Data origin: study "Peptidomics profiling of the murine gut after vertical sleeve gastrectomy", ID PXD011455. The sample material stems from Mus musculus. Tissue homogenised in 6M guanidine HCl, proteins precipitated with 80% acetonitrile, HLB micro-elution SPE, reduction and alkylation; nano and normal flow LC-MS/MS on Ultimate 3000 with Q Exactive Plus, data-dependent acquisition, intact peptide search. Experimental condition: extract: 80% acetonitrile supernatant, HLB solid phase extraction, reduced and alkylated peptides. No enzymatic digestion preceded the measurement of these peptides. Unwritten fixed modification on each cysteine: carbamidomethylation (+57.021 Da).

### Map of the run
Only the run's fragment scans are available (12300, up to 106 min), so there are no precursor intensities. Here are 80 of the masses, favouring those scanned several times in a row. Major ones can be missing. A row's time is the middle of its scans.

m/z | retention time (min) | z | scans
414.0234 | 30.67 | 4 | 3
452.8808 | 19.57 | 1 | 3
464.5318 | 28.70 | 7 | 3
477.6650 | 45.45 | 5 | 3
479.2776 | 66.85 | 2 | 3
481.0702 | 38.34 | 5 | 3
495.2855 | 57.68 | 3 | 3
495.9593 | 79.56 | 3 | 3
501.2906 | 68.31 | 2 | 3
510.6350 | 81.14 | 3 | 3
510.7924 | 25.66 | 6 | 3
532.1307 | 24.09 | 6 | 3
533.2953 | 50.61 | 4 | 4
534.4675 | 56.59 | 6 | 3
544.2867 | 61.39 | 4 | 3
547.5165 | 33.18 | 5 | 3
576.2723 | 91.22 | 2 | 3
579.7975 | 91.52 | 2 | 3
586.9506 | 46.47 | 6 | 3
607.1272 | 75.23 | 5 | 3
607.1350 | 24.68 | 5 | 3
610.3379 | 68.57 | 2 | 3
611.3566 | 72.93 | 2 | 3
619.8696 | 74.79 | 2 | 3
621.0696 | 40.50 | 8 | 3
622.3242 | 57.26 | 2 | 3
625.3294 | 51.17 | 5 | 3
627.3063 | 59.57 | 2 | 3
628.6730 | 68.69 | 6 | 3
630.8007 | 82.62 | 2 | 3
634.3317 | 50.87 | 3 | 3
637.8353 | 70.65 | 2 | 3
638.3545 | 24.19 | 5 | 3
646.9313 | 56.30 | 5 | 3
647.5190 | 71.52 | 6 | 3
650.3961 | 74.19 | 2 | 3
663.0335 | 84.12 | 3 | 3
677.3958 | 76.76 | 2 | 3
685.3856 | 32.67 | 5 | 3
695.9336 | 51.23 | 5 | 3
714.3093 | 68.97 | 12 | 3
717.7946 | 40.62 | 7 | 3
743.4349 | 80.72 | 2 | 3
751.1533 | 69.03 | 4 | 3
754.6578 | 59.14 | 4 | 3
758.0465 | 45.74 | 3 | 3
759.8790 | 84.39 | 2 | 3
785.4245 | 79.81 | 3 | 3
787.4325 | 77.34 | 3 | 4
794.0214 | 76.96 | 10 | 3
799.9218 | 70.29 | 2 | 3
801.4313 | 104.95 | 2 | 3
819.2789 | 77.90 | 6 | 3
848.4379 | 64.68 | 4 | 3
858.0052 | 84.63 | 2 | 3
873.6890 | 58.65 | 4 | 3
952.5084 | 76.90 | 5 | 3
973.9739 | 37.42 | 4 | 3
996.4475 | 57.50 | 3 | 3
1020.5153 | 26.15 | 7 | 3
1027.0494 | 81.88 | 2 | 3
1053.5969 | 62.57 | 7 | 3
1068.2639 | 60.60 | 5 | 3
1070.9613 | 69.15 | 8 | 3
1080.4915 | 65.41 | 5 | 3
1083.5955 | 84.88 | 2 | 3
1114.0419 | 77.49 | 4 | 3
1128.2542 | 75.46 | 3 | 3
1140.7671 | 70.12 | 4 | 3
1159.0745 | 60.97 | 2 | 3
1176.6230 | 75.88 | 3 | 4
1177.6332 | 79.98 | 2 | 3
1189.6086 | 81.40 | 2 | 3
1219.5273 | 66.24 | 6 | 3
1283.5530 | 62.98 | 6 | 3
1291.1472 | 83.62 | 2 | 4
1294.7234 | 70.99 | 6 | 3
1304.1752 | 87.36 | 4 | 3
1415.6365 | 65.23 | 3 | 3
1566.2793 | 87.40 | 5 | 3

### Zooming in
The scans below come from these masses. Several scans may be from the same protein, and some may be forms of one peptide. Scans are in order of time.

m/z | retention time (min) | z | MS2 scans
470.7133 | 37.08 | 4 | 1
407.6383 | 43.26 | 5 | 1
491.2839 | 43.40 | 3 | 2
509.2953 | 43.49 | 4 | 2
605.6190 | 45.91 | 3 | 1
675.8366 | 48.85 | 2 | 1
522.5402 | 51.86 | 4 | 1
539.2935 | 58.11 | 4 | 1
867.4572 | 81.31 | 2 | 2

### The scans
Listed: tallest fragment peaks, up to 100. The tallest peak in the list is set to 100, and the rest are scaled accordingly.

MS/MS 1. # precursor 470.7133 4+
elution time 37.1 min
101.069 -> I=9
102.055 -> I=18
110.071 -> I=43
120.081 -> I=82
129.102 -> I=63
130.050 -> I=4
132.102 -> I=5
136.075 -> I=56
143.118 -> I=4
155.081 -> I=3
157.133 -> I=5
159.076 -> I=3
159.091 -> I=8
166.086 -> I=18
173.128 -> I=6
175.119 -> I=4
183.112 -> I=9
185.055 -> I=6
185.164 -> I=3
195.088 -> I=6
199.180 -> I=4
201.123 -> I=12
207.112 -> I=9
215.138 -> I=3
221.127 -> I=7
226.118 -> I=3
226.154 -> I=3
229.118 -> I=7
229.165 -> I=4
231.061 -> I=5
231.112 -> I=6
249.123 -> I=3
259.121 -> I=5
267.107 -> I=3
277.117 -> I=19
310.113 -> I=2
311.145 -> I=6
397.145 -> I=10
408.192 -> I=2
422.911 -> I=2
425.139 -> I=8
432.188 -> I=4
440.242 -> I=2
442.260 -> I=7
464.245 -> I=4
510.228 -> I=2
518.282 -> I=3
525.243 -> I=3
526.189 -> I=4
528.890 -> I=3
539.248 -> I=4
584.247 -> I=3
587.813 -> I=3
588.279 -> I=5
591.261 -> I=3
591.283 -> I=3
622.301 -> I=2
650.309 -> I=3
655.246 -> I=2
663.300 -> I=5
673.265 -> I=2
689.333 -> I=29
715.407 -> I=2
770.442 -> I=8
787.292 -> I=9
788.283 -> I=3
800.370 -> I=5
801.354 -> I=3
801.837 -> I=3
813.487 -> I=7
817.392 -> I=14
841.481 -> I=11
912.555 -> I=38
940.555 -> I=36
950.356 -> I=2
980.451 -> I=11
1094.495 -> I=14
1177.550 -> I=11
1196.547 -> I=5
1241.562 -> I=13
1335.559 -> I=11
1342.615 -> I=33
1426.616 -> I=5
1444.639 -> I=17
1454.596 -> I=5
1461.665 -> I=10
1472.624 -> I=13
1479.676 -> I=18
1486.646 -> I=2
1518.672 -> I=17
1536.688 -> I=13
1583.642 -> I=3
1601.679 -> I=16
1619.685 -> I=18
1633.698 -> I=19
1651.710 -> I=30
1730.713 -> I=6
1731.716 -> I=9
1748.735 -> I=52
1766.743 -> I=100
Ions assigned: 166.086 (y1); 432.188 (y3); 588.279 (y4); 689.333 (y5); 817.392 (y6); 980.451 (y7); 1094.495 (y8); 1241.562 (y9); 1342.615 (y10); 1479.676 (y11); 1536.688 (y12); 1651.710 (y13); 1766.743 (y14); 229.118 (b2); 277.117 (y2-H2O); 800.370 (y6-NH3); 663.300 (y10-NH3++); 1461.665 (y11-H2O); 1518.672 (y12-H2O); 1633.698 (y13-H2O); 1748.735 (y14-H2O); 201.123 (a2); 195.088 (internal GH); 221.127 (internal TF-CO); 231.061 (internal DD); 231.112 (internal TF-H2O); 249.123 (internal TF); 267.107 (internal HE); 310.113 (internal DGH); 425.139 (internal DDGH); 101.069 (imm(Q)); 102.055 (imm(E)); 110.071 (imm(H)); 120.081 (imm(F)); 136.075 (imm(Y))
Ranking: {"LDDGHTFNYQTRHEF": 0.99}

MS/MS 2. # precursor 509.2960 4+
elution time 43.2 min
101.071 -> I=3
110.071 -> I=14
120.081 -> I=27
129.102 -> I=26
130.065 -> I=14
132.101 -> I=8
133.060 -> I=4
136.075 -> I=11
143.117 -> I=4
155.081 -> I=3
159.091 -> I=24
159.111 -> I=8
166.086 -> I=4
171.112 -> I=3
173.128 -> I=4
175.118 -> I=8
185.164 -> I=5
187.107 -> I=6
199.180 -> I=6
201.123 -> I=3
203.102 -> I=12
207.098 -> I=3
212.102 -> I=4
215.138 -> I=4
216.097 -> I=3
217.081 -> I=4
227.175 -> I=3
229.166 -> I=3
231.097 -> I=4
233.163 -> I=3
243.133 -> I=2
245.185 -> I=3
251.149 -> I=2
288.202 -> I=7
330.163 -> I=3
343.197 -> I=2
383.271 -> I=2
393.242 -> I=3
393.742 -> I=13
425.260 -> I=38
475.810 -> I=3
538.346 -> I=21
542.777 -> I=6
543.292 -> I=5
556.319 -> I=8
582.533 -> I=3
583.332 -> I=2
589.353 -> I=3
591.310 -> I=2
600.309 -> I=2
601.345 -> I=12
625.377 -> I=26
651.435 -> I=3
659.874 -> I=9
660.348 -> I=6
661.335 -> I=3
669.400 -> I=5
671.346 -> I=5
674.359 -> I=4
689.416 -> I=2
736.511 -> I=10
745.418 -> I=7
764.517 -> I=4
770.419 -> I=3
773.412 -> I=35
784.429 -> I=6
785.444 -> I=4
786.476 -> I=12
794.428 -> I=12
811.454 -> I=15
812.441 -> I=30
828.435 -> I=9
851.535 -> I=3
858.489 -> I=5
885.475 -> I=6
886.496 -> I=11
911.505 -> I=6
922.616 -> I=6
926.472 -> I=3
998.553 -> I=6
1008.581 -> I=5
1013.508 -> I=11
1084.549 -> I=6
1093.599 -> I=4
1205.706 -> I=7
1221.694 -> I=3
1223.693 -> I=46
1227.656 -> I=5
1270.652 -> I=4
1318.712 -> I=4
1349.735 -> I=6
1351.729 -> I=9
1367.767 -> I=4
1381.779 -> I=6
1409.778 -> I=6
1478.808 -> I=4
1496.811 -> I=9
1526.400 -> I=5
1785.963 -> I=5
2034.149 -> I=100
Ions assigned: 175.118 (y1); 288.202 (y2); 425.260 (y3); 538.346 (y4); 625.377 (y5); 811.454 (y6); 926.472 (y7); 1013.508 (y8); 1084.549 (y9); 542.777 (y9++); 1270.652 (y11); 227.175 (b2); 383.271 (b3); 764.517 (b7); 851.535 (b8); 475.810 (b9++); 1223.693 (b12); 1409.778 (b13); 1496.811 (b14); 794.428 (y6-NH3); 1205.706 (b12-H2O); 1478.808 (b14-H2O); 199.180 (a2); 736.511 (a7); 2034.149 (precursor); 343.197 (internal GVSV); 110.071 (imm(H)); 159.091 (imm(W))
Ranking: {"ILRKPGVSVASDWSIHLR": 0.99}

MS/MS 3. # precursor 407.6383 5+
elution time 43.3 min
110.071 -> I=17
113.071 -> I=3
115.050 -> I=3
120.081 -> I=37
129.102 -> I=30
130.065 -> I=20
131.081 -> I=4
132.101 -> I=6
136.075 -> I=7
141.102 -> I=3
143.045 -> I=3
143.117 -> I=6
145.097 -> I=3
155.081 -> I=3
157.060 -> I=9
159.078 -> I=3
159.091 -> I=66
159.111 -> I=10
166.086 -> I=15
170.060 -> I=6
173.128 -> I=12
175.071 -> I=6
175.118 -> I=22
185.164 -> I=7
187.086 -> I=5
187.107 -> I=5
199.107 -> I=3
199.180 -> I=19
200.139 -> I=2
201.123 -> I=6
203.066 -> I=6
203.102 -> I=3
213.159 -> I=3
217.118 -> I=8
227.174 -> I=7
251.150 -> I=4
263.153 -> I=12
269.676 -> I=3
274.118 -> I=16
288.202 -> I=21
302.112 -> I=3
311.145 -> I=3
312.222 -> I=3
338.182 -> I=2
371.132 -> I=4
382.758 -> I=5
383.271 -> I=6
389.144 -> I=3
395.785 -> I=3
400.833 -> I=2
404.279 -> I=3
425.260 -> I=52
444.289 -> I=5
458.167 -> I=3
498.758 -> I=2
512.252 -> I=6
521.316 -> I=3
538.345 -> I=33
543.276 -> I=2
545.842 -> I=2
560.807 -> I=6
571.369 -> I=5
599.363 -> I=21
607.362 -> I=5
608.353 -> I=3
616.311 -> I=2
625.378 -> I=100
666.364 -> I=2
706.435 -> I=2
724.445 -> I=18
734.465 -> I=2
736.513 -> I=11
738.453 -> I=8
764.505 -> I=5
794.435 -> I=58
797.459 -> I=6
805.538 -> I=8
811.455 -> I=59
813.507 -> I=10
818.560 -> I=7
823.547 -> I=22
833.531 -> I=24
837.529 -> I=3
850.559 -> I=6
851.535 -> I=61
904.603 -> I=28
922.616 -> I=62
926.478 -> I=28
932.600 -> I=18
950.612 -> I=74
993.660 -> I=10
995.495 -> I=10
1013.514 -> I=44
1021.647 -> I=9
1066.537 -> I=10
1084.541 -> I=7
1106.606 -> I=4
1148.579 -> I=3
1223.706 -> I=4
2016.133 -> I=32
Same neutral mass as scan 2, at another charge and at about the same time. Shared peaks include scan 2's y2, y3, y4, y5, y6, y7, y8 and y9.
Ions assigned: 175.118 (y1); 288.202 (y2); 425.260 (y3); 538.345 (y4); 269.676 (y4++); 625.378 (y5); 811.455 (y6); 926.478 (y7); 1013.514 (y8); 1084.541 (y9); 227.174 (b2); 383.271 (b3); 764.505 (b7); 382.758 (b7++); 851.535 (b8); 950.612 (b9); 1021.647 (b10); 1223.706 (b12); 521.316 (y4-NH3); 607.362 (y5-H2O); 608.353 (y5-NH3); 794.435 (y6-NH3); 995.495 (y8-H2O); 1066.537 (y9-H2O); 833.531 (b8-H2O); 932.600 (b9-H2O); 545.842 (b11-H2O++); 199.180 (a2); 736.513 (a7); 823.547 (a8); 922.616 (a9); 131.081 (internal AS-CO); 155.081 (internal PG); 159.078 (internal AS); 159.111 (internal VS-CO); 173.128 (internal SI-CO); 175.071 (internal SD-CO); 187.107 (internal VS); 201.123 (internal SI); 203.066 (internal SD); 251.150 (internal IH); 274.118 (internal WS); 302.112 (internal DW); 338.182 (internal SIH); 371.132 (internal SDW-H2O); 389.144 (internal SDW); 110.071 (imm(H)); 159.091 (imm(W))
Ranking: {"ILRKPGVSVASDWSIHLR": 0.99}

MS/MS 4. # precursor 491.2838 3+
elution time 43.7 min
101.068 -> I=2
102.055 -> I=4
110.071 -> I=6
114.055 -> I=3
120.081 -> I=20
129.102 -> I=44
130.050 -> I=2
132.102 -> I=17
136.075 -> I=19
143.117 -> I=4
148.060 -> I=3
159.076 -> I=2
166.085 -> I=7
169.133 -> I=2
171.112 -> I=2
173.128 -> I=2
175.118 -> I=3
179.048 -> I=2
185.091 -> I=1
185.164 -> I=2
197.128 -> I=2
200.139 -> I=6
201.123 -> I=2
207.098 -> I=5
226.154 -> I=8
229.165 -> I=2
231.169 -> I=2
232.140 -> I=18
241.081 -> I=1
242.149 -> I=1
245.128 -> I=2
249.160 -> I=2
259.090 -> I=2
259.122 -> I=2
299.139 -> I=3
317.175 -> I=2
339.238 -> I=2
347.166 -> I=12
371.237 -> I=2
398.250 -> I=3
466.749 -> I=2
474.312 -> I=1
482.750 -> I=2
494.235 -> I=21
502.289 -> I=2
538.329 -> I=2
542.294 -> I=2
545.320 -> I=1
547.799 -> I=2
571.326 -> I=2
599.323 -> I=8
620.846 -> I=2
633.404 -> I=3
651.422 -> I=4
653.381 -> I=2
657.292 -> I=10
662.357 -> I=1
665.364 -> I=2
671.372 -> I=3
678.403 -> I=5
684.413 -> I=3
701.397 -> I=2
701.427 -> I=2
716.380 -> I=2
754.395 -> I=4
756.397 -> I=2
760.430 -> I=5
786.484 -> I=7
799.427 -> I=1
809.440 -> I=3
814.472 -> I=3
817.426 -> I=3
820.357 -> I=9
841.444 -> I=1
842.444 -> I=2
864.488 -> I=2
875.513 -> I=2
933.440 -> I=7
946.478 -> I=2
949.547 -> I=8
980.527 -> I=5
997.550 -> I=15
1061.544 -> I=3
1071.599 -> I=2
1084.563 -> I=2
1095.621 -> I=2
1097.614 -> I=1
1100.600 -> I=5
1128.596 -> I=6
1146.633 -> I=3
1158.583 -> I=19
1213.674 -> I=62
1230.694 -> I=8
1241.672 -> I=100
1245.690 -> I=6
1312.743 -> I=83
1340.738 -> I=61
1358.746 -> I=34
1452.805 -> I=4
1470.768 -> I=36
Ions assigned: 132.102 (y1); 231.169 (y2); 760.430 (y6); 1230.694 (y11); 1358.746 (y12); 242.149 (b2); 398.250 (b3); 599.323 (b6); 841.444 (b8); 997.550 (b9); 547.799 (b10++); 1241.672 (b11); 1340.738 (b12); 1213.674 (y11-NH3); 671.372 (y12-NH3++); 980.527 (b9-NH3); 662.357 (b12-NH3++); 571.326 (a6); 1312.743 (a12); 143.117 (internal GI-CO); 171.112 (internal GI); 245.128 (internal PF); 102.055 (imm(E)); 120.081 (imm(F))
Ranking: {"IQRSGGIERPFVL": 0.99}

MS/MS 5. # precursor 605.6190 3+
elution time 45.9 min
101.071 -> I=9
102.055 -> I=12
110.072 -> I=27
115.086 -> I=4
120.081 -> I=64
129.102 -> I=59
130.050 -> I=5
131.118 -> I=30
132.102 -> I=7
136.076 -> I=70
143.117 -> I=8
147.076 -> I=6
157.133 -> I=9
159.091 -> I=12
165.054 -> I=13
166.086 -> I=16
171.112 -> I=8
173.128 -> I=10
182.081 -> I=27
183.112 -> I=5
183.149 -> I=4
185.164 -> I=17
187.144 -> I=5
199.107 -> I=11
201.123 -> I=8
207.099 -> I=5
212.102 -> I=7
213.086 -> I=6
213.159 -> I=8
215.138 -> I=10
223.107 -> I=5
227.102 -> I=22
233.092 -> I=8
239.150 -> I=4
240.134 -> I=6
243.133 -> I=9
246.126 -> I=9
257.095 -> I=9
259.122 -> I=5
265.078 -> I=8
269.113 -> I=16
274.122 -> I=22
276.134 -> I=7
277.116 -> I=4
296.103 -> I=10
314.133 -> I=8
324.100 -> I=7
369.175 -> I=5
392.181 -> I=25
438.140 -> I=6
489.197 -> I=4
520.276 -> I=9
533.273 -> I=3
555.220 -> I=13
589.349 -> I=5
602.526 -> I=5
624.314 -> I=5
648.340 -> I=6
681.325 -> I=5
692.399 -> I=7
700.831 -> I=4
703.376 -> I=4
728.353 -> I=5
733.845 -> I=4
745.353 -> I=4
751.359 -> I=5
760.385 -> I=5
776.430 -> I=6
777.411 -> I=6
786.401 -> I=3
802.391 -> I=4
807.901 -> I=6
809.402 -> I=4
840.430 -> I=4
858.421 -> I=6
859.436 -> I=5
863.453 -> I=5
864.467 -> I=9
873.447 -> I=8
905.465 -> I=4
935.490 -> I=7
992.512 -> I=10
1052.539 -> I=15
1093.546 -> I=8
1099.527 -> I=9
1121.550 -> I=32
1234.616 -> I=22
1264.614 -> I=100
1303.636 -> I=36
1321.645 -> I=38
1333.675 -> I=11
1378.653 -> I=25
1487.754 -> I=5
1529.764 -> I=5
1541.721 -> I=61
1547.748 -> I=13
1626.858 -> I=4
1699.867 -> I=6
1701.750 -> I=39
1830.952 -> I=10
Ions assigned: 166.086 (y1); 392.181 (y3); 520.276 (y4); 648.340 (y5); 776.430 (y6); 905.465 (y7); 1052.539 (y8); 1264.614 (y10); 1378.653 (y11); 1541.721 (y12); 1701.750 (y13); 274.122 (b2); 277.116 (y2-H2O); 681.325 (y11-NH3++); 246.126 (a2); 438.140 (internal CYN); 489.197 (internal PDFE); 533.273 (internal FEKQ); 745.353 (internal PDFEKQ); 101.071 (imm(Q)); 102.055 (imm(E)); 120.081 (imm(F)); 136.076 (imm(Y))
Ranking: {"LCYNPDFEKQKPEF": 0.99}

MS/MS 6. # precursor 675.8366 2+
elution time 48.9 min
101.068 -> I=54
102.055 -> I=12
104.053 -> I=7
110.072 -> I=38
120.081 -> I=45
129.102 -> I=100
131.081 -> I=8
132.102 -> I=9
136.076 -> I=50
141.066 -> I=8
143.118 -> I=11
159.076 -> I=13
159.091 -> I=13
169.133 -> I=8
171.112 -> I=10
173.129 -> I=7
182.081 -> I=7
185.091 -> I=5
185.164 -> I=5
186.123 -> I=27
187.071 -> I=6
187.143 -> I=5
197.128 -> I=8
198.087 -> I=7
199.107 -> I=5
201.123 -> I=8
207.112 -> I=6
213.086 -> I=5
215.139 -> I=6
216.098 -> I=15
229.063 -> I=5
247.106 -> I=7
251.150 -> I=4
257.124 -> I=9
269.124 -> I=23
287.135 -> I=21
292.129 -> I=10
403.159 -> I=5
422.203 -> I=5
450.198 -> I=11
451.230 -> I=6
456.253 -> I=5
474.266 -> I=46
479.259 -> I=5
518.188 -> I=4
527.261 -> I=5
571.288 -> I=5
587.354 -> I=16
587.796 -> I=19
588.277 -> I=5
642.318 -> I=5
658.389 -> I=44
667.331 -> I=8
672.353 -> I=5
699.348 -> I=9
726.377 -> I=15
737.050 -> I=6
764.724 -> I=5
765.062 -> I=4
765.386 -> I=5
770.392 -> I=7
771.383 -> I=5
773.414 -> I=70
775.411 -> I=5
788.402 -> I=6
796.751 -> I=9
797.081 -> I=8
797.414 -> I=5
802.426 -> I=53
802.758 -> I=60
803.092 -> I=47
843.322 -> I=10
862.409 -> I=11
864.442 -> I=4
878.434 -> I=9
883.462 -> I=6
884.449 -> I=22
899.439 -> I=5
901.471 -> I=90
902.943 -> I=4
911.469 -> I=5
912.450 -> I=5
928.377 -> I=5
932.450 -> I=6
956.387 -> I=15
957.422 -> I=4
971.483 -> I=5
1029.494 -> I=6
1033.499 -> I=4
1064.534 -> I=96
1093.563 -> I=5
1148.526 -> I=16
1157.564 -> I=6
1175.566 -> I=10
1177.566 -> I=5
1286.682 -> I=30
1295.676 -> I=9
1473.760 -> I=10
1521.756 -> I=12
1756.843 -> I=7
Ions assigned: 132.102 (y1); 474.266 (y4); 587.354 (y5); 658.389 (y6); 773.414 (y7); 901.471 (y8); 1064.534 (y9); 159.076 (b2); 287.135 (b3); 450.198 (b4); 1033.499 (b9); 1148.526 (b10); 456.253 (y4-H2O); 883.462 (y8-H2O); 884.449 (y8-NH3); 1175.566 (y10-NH3); 587.796 (y10-H2O++); 141.066 (b2-H2O); 269.124 (b3-H2O); 131.081 (a2); 422.203 (a4); 136.076 (imm(Y))
Ranking: {"ASQYQDAIRDAL": 0.99}

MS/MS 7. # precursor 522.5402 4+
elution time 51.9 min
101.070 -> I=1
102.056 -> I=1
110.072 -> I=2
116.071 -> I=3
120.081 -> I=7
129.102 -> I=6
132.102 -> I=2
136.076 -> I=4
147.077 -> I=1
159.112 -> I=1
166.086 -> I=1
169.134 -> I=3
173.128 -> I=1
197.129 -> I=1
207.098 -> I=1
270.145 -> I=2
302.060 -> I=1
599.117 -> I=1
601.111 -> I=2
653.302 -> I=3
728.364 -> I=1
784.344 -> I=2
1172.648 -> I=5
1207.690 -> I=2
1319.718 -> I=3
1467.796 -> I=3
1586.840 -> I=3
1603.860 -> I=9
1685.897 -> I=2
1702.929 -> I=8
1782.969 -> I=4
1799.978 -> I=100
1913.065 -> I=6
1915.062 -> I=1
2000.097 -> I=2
Ions assigned: 1603.860 (y13); 1702.929 (y14); 1799.978 (y15); 1913.065 (y16); 2000.097 (y17); 728.364 (y5-NH3); 1586.840 (y13-NH3); 1685.897 (y14-NH3); 1782.969 (y15-NH3); 270.145 (b3-H2O); 147.077 (a2); 169.134 (internal PV-CO); 197.129 (internal PV); 101.070 (imm(Q)); 120.081 (imm(F))
Ranking: {"SSIPVFQRGGTIVPRWMR": 0.90}

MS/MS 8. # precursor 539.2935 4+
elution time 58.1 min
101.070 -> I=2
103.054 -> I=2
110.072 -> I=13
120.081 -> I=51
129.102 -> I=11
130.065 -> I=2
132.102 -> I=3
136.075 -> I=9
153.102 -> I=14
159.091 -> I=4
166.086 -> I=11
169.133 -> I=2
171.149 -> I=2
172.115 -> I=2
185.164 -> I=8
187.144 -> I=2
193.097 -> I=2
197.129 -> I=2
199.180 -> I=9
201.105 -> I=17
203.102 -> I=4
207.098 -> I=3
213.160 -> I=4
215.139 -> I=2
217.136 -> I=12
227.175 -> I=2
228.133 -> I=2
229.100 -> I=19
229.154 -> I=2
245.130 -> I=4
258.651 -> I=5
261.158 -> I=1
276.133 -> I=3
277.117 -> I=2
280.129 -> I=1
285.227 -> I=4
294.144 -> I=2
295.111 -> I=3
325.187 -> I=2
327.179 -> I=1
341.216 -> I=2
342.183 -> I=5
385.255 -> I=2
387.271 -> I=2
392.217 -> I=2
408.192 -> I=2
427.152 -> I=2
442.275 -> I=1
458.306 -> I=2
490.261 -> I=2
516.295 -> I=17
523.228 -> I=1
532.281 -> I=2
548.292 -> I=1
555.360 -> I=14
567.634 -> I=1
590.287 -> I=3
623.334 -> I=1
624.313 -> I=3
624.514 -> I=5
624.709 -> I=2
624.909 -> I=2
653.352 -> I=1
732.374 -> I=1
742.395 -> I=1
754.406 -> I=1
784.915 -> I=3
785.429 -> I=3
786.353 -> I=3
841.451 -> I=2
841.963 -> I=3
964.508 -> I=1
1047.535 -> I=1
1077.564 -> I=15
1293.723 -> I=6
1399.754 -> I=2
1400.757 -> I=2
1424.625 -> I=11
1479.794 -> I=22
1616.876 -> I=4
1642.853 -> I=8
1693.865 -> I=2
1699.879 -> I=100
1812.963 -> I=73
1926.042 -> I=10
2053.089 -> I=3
Ions assigned: 516.295 (y4); 258.651 (y4++); 653.352 (y5); 327.179 (y5++); 754.406 (y6); 1293.723 (y11); 1479.794 (y12); 1642.853 (y13); 548.292 (y13+++); 1699.879 (y14); 1812.963 (y15); 1926.042 (y16); 229.100 (b2); 342.183 (b3); 1400.757 (b12); 742.395 (b13-H2O++); 201.105 (a2); 187.144 (internal LT-CO); 197.129 (internal LT-H2O); 199.180 (internal IL-CO); 215.139 (internal LT); 217.136 (internal MI-CO); 227.175 (internal IL); 245.130 (internal MI); 110.072 (imm(H)); 136.075 (imm(Y)); 159.091 (imm(W))
Ranking: {"PMILGYWNVRGLTHPIRM": 0.99}

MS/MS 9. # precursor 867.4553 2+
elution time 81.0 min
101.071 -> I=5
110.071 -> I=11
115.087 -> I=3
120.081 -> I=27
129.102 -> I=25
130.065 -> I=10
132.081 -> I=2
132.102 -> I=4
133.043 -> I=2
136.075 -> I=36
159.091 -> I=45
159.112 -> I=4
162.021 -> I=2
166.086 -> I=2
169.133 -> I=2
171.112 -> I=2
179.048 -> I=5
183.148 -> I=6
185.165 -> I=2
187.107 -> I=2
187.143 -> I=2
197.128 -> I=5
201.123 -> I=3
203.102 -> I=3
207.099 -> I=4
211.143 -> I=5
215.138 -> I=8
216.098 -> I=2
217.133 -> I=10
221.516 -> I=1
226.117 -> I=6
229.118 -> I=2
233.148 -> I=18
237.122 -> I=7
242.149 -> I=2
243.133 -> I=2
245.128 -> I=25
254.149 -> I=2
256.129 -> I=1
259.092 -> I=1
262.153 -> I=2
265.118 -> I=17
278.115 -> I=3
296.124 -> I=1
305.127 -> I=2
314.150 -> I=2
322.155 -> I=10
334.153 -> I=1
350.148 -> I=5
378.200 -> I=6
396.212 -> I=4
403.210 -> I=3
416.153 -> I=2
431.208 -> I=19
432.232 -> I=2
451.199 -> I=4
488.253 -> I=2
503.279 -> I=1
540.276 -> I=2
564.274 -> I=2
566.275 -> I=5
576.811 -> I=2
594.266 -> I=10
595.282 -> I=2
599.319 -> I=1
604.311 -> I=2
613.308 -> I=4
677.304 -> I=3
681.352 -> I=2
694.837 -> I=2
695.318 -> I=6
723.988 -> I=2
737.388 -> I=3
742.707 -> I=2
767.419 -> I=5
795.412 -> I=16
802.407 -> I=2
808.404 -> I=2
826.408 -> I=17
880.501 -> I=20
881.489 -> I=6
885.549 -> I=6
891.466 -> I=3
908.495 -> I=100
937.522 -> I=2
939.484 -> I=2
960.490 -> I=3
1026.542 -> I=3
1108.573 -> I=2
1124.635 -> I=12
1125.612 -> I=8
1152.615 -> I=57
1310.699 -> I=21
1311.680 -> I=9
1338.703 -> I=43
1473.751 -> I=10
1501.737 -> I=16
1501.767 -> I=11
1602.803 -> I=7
Ions assigned: 132.102 (y1); 233.148 (y2); 396.212 (y3); 826.408 (y6); 939.484 (y7); 432.232 (b3); 795.412 (b6); 908.495 (b7); 503.279 (b8++); 1152.615 (b9); 576.811 (b9++); 1338.703 (b10); 1501.767 (b11); 1602.803 (b12); 215.138 (y2-H2O); 378.200 (y3-H2O); 564.274 (y4-H2O); 808.404 (y6-H2O); 891.466 (b7-NH3); 767.419 (a6); 880.501 (a7); 1310.699 (a10); 183.148 (internal LP-CO); 201.123 (internal SL); 211.143 (internal LP); 217.133 (internal PF-CO); 237.122 (internal YT-CO); 245.128 (internal PF); 265.118 (internal YT); 322.155 (internal WY-CO); 334.153 (internal FW); 350.148 (internal WY); 431.208 (internal PFW); 451.199 (internal WYT); 594.266 (internal PFWY); 695.318 (internal PFWYT); 101.071 (imm(Q)); 120.081 (imm(F)); 136.075 (imm(Y)); 159.091 (imm(W))
Ranking: {"FQRYSLLPFWYTL": 0.99}

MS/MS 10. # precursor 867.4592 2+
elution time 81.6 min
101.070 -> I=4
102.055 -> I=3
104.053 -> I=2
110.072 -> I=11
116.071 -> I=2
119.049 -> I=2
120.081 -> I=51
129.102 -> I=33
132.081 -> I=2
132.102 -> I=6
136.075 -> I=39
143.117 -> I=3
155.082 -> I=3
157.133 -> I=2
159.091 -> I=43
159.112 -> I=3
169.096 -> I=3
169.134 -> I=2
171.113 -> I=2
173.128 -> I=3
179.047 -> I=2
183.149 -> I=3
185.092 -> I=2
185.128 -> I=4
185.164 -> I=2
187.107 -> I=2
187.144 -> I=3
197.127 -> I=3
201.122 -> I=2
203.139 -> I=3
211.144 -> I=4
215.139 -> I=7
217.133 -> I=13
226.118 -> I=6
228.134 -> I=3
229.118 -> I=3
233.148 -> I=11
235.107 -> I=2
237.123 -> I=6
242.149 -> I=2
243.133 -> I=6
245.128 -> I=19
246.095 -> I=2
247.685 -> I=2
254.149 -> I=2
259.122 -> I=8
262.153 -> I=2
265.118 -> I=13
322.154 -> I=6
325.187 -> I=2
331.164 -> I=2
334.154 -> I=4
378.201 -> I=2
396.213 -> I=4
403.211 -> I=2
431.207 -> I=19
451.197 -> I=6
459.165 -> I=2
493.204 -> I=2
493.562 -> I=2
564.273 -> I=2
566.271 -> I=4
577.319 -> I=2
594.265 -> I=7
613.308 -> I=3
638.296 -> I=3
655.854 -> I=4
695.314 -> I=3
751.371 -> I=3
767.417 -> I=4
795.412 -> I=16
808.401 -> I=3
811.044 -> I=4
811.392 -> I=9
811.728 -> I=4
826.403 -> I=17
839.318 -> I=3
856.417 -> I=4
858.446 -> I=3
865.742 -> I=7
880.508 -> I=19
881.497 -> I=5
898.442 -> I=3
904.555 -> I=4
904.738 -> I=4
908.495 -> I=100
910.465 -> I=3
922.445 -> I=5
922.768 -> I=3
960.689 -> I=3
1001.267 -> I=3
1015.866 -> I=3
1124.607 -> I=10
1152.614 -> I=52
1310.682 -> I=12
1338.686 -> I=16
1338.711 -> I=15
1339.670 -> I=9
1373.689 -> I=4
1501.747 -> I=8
The same precursor as scan 9. The peaks in common include that scan's b7, b9, b10, b11, y1, y2, y3 and y6.
Ions assigned: 132.102 (y1); 233.148 (y2); 396.213 (y3); 826.403 (y6); 795.412 (b6); 908.495 (b7); 1152.614 (b9); 1338.711 (b10); 1501.747 (b11); 751.371 (b11++); 215.139 (y2-H2O); 378.201 (y3-H2O); 564.273 (y4-H2O); 808.401 (y6-H2O); 767.417 (a6); 858.446 (precursor-H2O++); 173.128 (internal SL-CO); 183.149 (internal LP-CO); 201.122 (internal SL); 211.144 (internal LP); 217.133 (internal PF-CO); 237.123 (internal YT-CO); 245.128 (internal PF); 265.118 (internal YT); 334.154 (internal FW); 431.207 (internal PFW); 451.197 (internal WYT); 594.265 (internal PFWY); 695.314 (internal PFWYT); 101.070 (imm(Q)); 120.081 (imm(F)); 136.075 (imm(Y)); 159.091 (imm(W))
Ranking: {"FQRYSLLPFWYTL": 0.99}

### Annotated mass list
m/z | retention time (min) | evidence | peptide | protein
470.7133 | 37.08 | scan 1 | LDDGHTFNYQTRHEF | Ganab
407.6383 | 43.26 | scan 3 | ILRKPGVSVASDWSIHLR | Ganab
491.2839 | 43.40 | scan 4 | IQRSGGIERPFVL | Ganab
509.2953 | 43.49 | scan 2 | ILRKPGVSVASDWSIHLR | Ganab
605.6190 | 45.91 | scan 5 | LCYNPDFEKQKPEF | Gstm1
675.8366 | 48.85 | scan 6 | ASQYQDAIRDAL | Ganab
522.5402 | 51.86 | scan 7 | SSIPVFQRGGTIVPRWMR | Ganab
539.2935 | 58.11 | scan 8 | PMILGYWNVRGLTHPIRM | Gstm1
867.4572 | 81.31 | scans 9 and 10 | FQRYSLLPFWYTL | Ganab

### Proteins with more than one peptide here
- Scans 1, 2, 3, 4, 6, 7, 9 and 10: 6 peptides of Neutral alpha-glucosidase AB (Ganab, Q8BHN3). These scans cover residues 588-600, 690-714, 798-815, 846-860 and 927-944 of its 944 residues.
- Scans 5 and 8: 2 peptides of Glutathione S-transferase Mu 1 (Gstm1, P10649). These scans cover residues 2-19 and 114-127 of its 218 residues.